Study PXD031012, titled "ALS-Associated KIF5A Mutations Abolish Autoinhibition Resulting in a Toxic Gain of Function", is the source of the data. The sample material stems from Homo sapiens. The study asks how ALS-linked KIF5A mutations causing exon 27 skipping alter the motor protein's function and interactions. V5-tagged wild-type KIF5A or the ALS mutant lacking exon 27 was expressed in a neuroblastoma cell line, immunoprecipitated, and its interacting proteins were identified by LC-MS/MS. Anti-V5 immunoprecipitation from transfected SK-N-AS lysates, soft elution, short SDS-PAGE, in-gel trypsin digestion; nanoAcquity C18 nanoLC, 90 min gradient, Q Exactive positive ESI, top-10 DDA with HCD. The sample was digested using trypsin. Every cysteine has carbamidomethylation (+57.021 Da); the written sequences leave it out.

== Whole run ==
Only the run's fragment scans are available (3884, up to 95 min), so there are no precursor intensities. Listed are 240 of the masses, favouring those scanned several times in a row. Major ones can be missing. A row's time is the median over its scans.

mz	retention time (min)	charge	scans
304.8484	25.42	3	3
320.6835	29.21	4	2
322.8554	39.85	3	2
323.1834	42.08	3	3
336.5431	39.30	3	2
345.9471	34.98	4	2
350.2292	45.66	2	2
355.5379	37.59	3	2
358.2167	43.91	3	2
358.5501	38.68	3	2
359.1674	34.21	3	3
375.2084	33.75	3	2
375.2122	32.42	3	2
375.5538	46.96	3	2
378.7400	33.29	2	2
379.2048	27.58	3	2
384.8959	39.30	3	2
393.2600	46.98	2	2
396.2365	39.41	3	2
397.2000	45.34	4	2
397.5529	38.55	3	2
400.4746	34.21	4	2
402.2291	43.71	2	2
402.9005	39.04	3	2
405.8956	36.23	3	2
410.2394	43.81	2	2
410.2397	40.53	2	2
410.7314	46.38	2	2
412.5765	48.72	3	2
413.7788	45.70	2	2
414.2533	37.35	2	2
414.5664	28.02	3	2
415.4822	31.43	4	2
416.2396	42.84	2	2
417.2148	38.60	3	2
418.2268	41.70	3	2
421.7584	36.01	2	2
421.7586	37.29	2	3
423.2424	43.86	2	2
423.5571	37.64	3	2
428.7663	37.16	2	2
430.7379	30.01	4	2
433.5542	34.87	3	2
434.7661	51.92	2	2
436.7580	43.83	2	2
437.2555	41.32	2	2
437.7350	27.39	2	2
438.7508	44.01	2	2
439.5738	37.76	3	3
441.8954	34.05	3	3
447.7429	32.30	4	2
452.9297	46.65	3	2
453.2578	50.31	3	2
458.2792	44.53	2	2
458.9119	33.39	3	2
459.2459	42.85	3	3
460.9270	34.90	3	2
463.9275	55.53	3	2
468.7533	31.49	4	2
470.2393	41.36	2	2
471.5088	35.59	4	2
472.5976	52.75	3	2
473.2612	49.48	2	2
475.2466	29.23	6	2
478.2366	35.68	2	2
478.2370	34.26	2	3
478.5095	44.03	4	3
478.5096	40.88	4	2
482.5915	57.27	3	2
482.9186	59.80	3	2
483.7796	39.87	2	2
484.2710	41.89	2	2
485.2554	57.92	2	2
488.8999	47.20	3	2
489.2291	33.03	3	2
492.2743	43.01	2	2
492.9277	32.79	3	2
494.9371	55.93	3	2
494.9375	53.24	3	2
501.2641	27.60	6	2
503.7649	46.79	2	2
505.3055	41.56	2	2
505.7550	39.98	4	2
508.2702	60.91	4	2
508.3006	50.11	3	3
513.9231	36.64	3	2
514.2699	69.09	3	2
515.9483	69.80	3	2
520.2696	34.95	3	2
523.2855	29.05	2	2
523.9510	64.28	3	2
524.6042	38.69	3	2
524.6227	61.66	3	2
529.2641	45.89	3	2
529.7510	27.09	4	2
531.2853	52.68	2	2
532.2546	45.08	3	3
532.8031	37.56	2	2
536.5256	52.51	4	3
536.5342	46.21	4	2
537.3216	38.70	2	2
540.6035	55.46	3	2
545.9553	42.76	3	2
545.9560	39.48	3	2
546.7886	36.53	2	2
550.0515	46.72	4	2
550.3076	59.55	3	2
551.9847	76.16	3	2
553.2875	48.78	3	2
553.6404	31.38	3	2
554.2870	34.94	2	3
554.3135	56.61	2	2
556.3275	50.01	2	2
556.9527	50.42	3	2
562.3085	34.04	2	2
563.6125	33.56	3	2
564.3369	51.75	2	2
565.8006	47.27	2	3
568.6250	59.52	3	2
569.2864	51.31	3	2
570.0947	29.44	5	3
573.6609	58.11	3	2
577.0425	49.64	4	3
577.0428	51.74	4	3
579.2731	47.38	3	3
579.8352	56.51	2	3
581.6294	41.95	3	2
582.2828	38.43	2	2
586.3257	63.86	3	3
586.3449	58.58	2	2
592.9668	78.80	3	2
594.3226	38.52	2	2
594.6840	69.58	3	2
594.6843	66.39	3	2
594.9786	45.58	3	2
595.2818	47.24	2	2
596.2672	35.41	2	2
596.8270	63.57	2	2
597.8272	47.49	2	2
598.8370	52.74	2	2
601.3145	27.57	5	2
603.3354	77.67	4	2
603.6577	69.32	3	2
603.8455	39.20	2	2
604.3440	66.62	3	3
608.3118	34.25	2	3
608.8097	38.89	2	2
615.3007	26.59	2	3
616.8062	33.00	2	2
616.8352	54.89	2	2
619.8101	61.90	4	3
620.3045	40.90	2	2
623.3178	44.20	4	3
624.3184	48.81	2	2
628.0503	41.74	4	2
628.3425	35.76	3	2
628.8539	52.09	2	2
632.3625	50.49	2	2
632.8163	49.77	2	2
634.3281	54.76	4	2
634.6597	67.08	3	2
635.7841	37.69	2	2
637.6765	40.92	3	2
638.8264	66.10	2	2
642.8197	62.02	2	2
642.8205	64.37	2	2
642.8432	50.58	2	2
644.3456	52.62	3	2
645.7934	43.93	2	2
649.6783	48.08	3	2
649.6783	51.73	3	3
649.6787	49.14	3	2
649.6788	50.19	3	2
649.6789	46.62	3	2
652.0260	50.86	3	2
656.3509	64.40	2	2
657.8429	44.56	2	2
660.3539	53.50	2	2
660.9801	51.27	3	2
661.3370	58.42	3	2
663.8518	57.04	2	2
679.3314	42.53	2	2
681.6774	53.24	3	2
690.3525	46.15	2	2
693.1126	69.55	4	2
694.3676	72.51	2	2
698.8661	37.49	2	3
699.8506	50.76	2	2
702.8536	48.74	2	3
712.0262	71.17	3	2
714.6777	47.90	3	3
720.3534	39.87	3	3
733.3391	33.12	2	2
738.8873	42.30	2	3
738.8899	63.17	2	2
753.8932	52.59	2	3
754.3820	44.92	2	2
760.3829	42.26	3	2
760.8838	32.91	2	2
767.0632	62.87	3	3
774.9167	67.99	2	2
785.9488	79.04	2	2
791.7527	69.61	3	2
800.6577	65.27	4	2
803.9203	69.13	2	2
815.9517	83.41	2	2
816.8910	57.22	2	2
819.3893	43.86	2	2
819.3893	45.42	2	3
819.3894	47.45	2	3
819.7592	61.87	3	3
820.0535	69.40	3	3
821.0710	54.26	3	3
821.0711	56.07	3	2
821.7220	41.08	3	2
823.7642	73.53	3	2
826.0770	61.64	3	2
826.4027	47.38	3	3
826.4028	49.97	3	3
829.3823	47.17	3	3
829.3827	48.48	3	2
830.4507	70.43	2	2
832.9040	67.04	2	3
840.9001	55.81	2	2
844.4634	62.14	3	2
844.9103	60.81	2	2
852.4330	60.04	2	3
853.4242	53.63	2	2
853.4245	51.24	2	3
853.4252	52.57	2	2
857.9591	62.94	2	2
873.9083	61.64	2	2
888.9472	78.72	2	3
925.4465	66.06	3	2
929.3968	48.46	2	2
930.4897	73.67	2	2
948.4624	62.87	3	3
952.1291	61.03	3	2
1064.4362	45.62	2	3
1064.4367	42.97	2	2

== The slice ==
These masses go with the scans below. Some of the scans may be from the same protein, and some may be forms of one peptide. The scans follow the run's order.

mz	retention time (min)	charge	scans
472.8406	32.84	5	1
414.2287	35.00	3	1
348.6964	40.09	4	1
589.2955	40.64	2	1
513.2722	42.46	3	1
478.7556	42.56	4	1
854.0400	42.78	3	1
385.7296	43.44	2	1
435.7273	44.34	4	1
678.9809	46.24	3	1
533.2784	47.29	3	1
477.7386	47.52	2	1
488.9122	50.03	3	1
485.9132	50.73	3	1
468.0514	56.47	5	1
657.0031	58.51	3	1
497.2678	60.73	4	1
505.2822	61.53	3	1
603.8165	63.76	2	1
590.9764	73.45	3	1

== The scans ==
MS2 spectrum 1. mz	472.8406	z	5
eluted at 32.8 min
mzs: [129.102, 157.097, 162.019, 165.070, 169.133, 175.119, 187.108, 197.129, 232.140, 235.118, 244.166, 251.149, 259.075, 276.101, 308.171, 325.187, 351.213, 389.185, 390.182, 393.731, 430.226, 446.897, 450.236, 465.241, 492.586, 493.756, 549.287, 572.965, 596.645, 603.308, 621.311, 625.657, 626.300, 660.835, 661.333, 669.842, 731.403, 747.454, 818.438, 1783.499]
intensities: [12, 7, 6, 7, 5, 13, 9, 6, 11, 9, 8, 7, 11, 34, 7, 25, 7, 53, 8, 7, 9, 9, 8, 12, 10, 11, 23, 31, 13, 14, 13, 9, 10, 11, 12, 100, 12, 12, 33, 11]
Fragment annotation: 669.842 [y12²⁺], 389.185 [b3], 276.101 [b2], 818.438 [y7], 572.965 [y16³⁺], 325.187 [b3-CH4SO], 549.287 [y15³⁺], 603.308 [y5], 596.645 [y17³⁺], 621.311 [y11²⁺], 175.119 [y1], 465.241 [y8-NH3²⁺], 731.403 [y6], 661.333 [y12-NH3²⁺], 660.835 [y12-H2O²⁺], 259.075 [b2-NH3], 232.140 [y2], 492.586 [y13³⁺], 626.300 [b6-H2O], 235.118 [internal HP], 625.657 [y18³⁺], 446.897 [y12³⁺], 251.149 [internal LH], 308.171 [internal GLH]
Ranked matches:
- M[Oxidation]QLPSAAGLHPTGHQSKEELGR [high]
From: Ribosome biogenesis regulatory protein homolog (RRS1, Q15050)

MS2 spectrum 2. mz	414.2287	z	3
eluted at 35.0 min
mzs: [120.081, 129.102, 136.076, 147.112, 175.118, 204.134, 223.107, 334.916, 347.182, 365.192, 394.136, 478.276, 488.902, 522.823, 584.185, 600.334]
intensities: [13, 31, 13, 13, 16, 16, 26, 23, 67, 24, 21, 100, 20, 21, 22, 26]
Fragment annotation: 478.276 [b4], 347.182 [b3-H2O], 129.102 [y1-H2O], 600.334 [y6-CH4SO], 365.192 [b3], 204.134 [y2], 147.112 [y1]
Ranked matches:
- HVQLVM[Oxidation]EAIGK [fairly high]
From: RRP12-like protein (RRP12, Q5JTH9)

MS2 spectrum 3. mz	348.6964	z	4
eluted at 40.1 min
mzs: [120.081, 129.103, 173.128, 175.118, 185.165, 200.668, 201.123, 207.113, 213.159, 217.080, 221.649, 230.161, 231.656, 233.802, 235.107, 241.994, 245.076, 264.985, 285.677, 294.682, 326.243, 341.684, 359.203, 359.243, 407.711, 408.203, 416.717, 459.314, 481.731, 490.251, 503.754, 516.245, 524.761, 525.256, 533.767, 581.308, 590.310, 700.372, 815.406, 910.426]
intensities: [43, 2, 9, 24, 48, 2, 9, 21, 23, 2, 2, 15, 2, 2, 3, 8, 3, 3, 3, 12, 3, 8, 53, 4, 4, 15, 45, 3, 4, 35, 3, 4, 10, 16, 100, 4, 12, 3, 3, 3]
Fragment annotation: 533.767 [y8²⁺], 359.203 [y5²⁺], 185.165 [a2], 416.717 [y6²⁺], 120.081 [Imm-F], 490.251 [y7²⁺], 175.118 [y1], 213.159 [b2], 207.113 [internal SF-CO], 525.256 [y8-NH3²⁺], 230.161 [y3²⁺], 408.203 [y6-NH3²⁺], 294.682 [y4²⁺], 590.310 [y9²⁺], 524.761 [y8-H2O²⁺], 201.123 [internal LS], 173.128 [internal LS-CO], 407.711 [y6-H2O²⁺], 581.308 [y9-H2O²⁺], 815.406 [y6-NH3], 235.107 [internal SF], 700.372 [y5-NH3], 285.677 [y4-H2O²⁺], 326.243 [b3], 245.076 [internal DE], 459.314 [y3], 221.649 [y3-NH3²⁺], 217.080 [internal DE-CO]
Ranked matches:
- LVLSFDEEKRR [high]
From: Nucleolar protein 12 (NOL12, Q9UGY1)

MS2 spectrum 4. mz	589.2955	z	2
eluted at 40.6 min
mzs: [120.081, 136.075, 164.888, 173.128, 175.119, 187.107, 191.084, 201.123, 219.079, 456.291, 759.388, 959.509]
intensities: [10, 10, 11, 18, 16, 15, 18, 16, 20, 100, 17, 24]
Fragment annotation: 456.291 [y4], 959.509 [y9], 219.079 [b2], 191.084 [a2], 173.128 [internal SL-CO], 759.388 [y7], 175.119 [y1], 201.123 [internal SL]
Ranked matches:
- M[Oxidation]ASLTSDPLAR [fairly high]
From: Arginine-glutamic acid dipeptide repeats protein (RERE, Q9P2R6)

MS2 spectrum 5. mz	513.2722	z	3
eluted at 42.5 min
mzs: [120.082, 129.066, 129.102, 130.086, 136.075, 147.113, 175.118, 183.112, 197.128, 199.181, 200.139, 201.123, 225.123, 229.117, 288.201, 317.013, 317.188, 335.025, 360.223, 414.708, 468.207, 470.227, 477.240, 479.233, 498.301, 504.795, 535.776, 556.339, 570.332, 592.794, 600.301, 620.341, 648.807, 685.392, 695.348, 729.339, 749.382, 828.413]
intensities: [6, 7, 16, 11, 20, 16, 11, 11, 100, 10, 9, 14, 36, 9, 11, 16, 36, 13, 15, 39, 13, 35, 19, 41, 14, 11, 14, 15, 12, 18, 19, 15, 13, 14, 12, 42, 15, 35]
Fragment annotation: 136.075 [Imm-Y], 147.113 [y1], 129.102 [y1-H2O], 360.223 [y3], 749.382 [y6], 556.339 [y5-CH4SO], 620.341 [y5], 498.301 [b4], 130.086 [y1-NH3], 199.181 [a2]
Ranked matches:
- LLRDYQELM[Oxidation]NVK [fairly high]
From: Keratin, type II cytoskeletal 2 epidermal (KRT2, P35908) (or a close relative), a common contaminant

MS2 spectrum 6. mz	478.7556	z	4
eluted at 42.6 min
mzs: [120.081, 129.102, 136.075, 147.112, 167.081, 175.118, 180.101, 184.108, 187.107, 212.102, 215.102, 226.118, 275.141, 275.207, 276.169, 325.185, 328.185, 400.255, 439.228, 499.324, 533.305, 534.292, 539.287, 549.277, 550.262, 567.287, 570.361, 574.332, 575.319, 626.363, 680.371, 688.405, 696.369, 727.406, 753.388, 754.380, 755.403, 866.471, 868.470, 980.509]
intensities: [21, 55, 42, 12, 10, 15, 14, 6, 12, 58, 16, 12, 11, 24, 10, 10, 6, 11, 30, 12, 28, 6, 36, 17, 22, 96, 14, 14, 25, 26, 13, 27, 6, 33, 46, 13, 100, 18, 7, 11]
Fragment annotation: 129.102 [y1-H2O], 753.388 [y7], 136.075 [Imm-Y], 539.287 [y10²⁺], 533.305 [y5], 688.405 [b6], 575.319 [b5], 275.207 [y2], 120.081 [Imm-F], 866.471 [y8], 147.112 [y1], 980.509 [y9], 276.169 [b2], 325.185 [internal PNI], 696.369 [y6]
Ranked matches:
- FKGQ[Deamidated]ILM[Oxidation]PNIGYGSNKK [fairly high]
From: Large ribosomal subunit protein eL32 (RPL32, P62910)

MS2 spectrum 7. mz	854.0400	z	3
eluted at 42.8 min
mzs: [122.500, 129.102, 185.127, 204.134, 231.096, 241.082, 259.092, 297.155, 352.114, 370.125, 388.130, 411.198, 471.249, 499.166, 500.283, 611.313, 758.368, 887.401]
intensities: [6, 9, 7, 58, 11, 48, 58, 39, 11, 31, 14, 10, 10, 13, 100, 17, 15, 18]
Fragment annotation: 500.283 [y5], 204.134 [y2], 259.092 [internal EE], 241.082 [internal EE-H2O], 297.155 [internal PAQ], 887.401 [y8], 611.313 [y6-H2O], 758.368 [y7], 231.096 [internal EE-CO], 471.249 [b5], 129.102 [y1-H2O], 185.127 [b2]
Ranked matches:
- ALSQAAVEEEEEEEEEEEPAQGK [fairly high]
From: RRP12-like protein (RRP12, Q5JTH9)

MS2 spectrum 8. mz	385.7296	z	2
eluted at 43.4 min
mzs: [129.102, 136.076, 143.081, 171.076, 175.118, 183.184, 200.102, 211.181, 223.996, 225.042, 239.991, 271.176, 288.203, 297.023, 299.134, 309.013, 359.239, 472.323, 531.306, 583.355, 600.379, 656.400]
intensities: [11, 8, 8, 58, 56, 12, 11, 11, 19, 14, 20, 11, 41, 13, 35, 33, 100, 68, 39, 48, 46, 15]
Fragment annotation: 359.239 [y3], 472.323 [y4], 175.118 [y1], 288.203 [y2], 299.134 [b3], 271.176 [y2-NH3]
Ranked matches:
- SNPIALR [fairly high]
From: Netrin receptor UNC5D (UNC5D, Q6UXZ4)

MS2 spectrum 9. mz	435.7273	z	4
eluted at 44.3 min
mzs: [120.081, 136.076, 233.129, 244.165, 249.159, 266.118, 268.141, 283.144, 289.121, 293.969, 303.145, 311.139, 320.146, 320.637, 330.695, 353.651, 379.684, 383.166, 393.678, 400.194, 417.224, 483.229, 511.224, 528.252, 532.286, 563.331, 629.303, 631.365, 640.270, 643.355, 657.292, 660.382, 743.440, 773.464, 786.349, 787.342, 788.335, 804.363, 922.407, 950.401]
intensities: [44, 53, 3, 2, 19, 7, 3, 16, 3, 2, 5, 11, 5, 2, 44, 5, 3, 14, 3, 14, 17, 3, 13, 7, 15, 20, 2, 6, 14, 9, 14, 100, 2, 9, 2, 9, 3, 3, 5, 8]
Fragment annotation: 660.382 [y5], 136.076 [Imm-Y], 120.081 [Imm-F], 330.695 [y5²⁺], 563.331 [y4], 417.224 [internal PYR], 283.144 [internal FY-CO], 657.292 [b5], 640.270 [b5-NH3], 383.166 [b3-NH3], 400.194 [b3], 511.224 [b4-NH3], 311.139 [internal FY], 773.464 [y6], 643.355 [y5-NH3], 787.342 [b6-NH3], 950.401 [b7-NH3], 528.252 [b4], 320.146 [b5-H2O²⁺], 804.363 [b6], 268.141 [b2-NH3], 393.678 [b6-H2O²⁺], 320.637 [b5-NH3²⁺], 786.349 [b6-H2O], 244.165 [y2], 629.303 [a5]
Ranked matches:
- QRDQEFYIPYRPK [high]
From: ATP-dependent RNA helicase DDX54 (DDX54, Q8TDD1)

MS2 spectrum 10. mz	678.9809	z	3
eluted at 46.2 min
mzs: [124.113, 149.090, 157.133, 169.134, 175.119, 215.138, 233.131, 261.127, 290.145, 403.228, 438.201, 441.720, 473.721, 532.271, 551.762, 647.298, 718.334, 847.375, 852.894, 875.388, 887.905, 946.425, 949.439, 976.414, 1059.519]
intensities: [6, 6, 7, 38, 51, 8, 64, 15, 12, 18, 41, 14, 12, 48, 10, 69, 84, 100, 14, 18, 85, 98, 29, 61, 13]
Fragment annotation: 847.375 [y7], 946.425 [b8], 887.905 [y15²⁺], 718.334 [y6], 647.298 [y5], 233.131 [a2], 976.414 [y8], 175.119 [y1], 532.271 [y4], 438.201 [b7²⁺], 403.228 [y3], 875.388 [b7], 261.127 [b2], 1059.519 [b9], 290.145 [y2], 473.721 [b8²⁺]
Ranked matches:
- M[Oxidation]LAEREEALEEADELDR [high]
From: Nucleolar protein 12 (NOL12, Q9UGY1)

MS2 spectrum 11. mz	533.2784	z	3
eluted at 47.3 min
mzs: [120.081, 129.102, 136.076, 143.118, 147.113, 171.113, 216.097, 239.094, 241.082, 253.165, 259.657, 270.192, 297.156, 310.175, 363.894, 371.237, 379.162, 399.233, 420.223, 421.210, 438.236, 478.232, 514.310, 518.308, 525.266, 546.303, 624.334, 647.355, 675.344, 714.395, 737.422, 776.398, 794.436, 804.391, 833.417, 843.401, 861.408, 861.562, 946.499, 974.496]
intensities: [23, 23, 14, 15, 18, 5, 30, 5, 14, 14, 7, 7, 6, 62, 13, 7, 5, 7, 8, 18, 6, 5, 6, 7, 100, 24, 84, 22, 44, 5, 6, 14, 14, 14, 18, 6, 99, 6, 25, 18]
Fragment annotation: 525.266 [y4], 861.408 [b7], 624.334 [y5], 310.175 [y2], 675.344 [b5], 216.097 [internal SQ], 946.499 [a8], 546.303 [b4], 129.102 [y1-H2O], 120.081 [Imm-F], 647.355 [a5], 421.210 [y3-NH3], 147.113 [y1], 833.417 [a7], 974.496 [b8], 143.118 [internal GL-CO], 794.436 [y7], 253.165 [b2-NH3], 136.076 [Imm-Y], 776.398 [a6], 804.391 [b6], 420.223 [y3-H2O], 399.233 [b3], 270.192 [b2], 371.237 [a3], 518.308 [a4], 438.236 [y3], 843.401 [b7-H2O], 737.422 [y6], 171.113 [internal GL], 478.232 [internal VSQY], 379.162 [internal SQY]
Ranked matches:
- LREFEEGLVSQYK [high]
From: Nucleolar complex protein 3 homolog (NOC3L, Q8WTT2)

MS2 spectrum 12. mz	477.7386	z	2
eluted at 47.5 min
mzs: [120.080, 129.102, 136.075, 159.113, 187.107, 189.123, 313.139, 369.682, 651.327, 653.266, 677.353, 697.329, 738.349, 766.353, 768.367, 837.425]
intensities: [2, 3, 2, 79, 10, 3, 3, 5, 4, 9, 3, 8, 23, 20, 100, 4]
Fragment annotation: 768.367 [y6], 159.113 [a2], 187.107 [b2], 129.102 [y1-H2O], 120.080 [Imm-F]
Ranked matches:
- VSCFSNIK [low]
From: Solute carrier organic anion transporter family member 3A1 (SLCO3A1, Q9UIG8), if the peptide is right

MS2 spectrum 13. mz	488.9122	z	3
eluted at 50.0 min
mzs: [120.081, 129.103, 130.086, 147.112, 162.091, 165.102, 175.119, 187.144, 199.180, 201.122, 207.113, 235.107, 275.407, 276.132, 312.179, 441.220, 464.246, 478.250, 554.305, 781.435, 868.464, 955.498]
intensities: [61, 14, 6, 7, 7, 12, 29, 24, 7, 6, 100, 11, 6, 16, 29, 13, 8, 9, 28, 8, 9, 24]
Fragment annotation: 207.113 [a2], 120.081 [Imm-F], 175.119 [y1], 955.498 [y8], 441.220 [y3], 235.107 [b2], 478.250 [y8²⁺], 868.464 [y7]
Ranked matches:
- SFTSSSALRSHER [fairly high]
From: Zinc finger protein 670 (ZNF670, Q9BS34)

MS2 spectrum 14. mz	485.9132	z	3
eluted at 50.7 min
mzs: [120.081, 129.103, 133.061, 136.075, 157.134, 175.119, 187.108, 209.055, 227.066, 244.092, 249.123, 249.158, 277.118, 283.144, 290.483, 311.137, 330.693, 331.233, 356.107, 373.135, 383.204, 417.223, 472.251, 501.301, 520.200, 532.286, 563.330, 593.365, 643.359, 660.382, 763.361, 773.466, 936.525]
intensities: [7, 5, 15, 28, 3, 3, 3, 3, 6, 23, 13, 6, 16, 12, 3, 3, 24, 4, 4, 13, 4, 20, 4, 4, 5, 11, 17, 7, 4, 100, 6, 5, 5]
Against scan 9, this peptide measures about 284.16 Da lighter. The peaks in common include that scan's y4, y5, y5²⁺ and y6. Moved by the same mass: that scan's b4 to 244.092 (b2 here), b5 to 373.135 (b3 here), b6 to 520.200 (b4 here).
Fragment annotation: 660.382 [y5], 136.075 [Imm-Y], 330.693 [y5²⁺], 244.092 [b2], 417.223 [internal PYR], 563.330 [y4], 277.118 [internal EF], 373.135 [b3], 249.123 [internal EF-CO], 283.144 [internal FY-CO], 120.081 [Imm-F], 227.066 [b2-NH3], 129.103 [y1-H2O], 773.466 [y6], 936.525 [y7], 520.200 [b4], 643.359 [y5-NH3], 356.107 [b3-NH3], 311.137 [internal FY]
Ranked matches:
- DQEFYIPYRPK [high]
From: ATP-dependent RNA helicase DDX54 (DDX54, Q8TDD1)

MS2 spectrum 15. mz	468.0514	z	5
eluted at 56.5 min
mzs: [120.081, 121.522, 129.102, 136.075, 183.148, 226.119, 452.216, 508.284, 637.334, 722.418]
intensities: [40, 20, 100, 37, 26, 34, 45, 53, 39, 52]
Fragment annotation: 129.102 [b2²⁺], 120.081 [Imm-F], 136.075 [Imm-Y]
Ranked matches:
- KKM[Oxidation]VPDFYVDSIADLLPALQG [low]
From: Glycerol-3-phosphate phosphatase (PGP, A6NDG6), if the peptide is right

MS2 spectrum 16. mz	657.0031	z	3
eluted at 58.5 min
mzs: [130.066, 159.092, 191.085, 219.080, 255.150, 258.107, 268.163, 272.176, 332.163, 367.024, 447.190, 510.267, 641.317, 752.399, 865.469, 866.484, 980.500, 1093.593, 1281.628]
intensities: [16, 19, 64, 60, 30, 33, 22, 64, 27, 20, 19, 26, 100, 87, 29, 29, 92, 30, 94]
Fragment annotation: nothing assigned
Ranked matches: unknown

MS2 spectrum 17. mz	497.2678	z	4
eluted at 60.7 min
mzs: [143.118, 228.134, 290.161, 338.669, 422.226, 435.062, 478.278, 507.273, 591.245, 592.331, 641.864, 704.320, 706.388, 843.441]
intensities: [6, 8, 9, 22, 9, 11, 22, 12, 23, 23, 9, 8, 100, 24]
Fragment annotation: 706.388 [y6], 843.441 [y7], 591.245 [b5], 592.331 [y11²⁺], 507.273 [y9²⁺], 422.226 [y7²⁺], 641.864 [y12²⁺], 228.134 [internal GLG], 704.320 [b6]
Ranked matches:
- AKEM[Oxidation]DLVGLGLHPLFSSR [fairly high]
From: ATP-dependent RNA helicase DDX54 (DDX54, Q8TDD1)

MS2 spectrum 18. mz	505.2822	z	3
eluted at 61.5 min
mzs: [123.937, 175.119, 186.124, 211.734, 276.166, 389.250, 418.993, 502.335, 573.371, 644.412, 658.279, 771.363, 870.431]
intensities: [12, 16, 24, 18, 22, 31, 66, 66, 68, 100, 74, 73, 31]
Fragment annotation: 644.412 [y6], 658.279 [b6], 771.363 [b7], 573.371 [y5], 502.335 [y4], 389.250 [y3], 870.431 [b8], 186.124 [y3-H2O²⁺], 276.166 [y2], 175.119 [y1]
Ranked matches:
- EGDREAIVAALLTR [high]
From: Probable ATP-dependent RNA helicase DDX27 (DDX27, Q96GQ7)

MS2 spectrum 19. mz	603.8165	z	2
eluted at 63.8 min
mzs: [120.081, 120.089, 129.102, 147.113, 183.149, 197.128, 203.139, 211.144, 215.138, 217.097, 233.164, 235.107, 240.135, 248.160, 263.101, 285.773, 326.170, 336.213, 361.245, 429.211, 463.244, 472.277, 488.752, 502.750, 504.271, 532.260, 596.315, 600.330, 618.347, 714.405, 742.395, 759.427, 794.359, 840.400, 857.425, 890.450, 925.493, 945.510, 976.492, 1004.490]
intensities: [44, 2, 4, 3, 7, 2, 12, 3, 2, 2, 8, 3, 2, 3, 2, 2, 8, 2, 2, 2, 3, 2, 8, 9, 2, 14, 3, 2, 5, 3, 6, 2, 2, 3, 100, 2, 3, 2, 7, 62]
Fragment annotation: 857.425 [b8], 1004.490 [b9], 120.081 [Imm-F], 532.260 [b5], 203.139 [y2], 502.750 [b9²⁺], 326.170 [internal PLD], 976.492 [a9], 183.149 [internal PL-CO], 742.395 [b7], 840.400 [b8-NH3], 211.144 [internal PL], 235.107 [internal DF-CO], 714.405 [a7], 945.510 [y8], 429.211 [b8²⁺], 263.101 [internal DF]
Ranked matches:
- GGFNRPLDFIA [high]
From: U4/U6.U5 small nuclear ribonucleoprotein 27 kDa protein (SNRNP27, Q8WVK2)

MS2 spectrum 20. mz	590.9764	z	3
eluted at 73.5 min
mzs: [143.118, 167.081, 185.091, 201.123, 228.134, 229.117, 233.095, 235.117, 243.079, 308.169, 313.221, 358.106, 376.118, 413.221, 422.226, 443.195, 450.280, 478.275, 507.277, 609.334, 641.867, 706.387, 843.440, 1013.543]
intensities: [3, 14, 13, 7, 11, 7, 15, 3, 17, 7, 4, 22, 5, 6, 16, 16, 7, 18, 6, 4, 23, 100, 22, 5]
Compared with scan 17, this peptide measures about 215.13 Da lighter. Recurring here: that scan's y6, y7, y7²⁺, y9²⁺ and y12²⁺. Shifted by that mass: scan 17's b5 to 376.118 (b3 here).
Fragment annotation: 706.387 [y6], 641.867 [y12²⁺], 843.440 [y7], 358.106 [b3-H2O], 243.079 [b2-H2O], 422.226 [y7²⁺], 233.095 [a2], 228.134 [internal GLG], 308.169 [internal GLH], 201.123 [internal DL-CO], 229.117 [internal DL], 507.277 [y9²⁺], 413.221 [y7-H2O²⁺], 1013.543 [y9], 376.118 [b3], 609.334 [y5], 235.117 [internal HP]
Ranked matches:
- EMDLVGLGLHPLFSSR [fairly high]
From: ATP-dependent RNA helicase DDX54 (DDX54, Q8TDD1)

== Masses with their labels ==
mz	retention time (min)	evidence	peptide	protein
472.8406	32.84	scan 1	M[Oxidation]QLPSAAGLHPTGHQSKEELGR	RRS1
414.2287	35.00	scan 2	HVQLVM[Oxidation]EAIGK	RRP12
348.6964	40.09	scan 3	LVLSFDEEKRR	NOL12
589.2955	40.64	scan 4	M[Oxidation]ASLTSDPLAR	RERE
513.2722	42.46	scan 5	LLRDYQELM[Oxidation]NVK	KRT2 (or a close relative), a contaminant
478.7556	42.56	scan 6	FKGQ[Deamidated]ILM[Oxidation]PNIGYGSNKK	RPL32
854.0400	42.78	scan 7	ALSQAAVEEEEEEEEEEEPAQGK	RRP12
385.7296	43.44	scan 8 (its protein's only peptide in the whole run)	SNPIALR	UNC5D (rests on one peptide)
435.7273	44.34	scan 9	QRDQEFYIPYRPK	DDX54
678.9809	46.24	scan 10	M[Oxidation]LAEREEALEEADELDR	NOL12
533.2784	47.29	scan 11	LREFEEGLVSQYK	NOC3L
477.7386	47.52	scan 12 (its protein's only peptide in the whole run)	VSCFSNIK (uncertain)	SLCO3A1, if the peptide is right (rests on one peptide)
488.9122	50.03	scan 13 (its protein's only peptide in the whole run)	SFTSSSALRSHER	ZNF670 (rests on one peptide)
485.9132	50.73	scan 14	DQEFYIPYRPK	DDX54
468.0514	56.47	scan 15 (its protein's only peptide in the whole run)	KKM[Oxidation]VPDFYVDSIADLLPALQG (uncertain)	PGP, if the peptide is right (rests on one peptide)
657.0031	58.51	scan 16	no label	-
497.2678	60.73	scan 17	AKEM[Oxidation]DLVGLGLHPLFSSR	DDX54
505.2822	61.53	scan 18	EGDREAIVAALLTR	DDX27
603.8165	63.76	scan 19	GGFNRPLDFIA	SNRNP27
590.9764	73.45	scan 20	EMDLVGLGLHPLFSSR	DDX54

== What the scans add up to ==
- Scans 2 and 7: 2 peptides of RRP12-like protein (RRP12, Q5JTH9). These scans cover residues 981-991 and 1047-1069 of its 1297 residues.
- Scans 3 and 10: 2 peptides of Nucleolar protein 12 (NOL12, Q9UGY1). These scans cover residues 18-28 and 71-87 of its 213 residues.
- Scans 9, 14, 17 and 20: 4 peptides of ATP-dependent RNA helicase DDX54 (DDX54, Q8TDD1). These scans cover residues 534-551 and 675-687 of its 881 residues.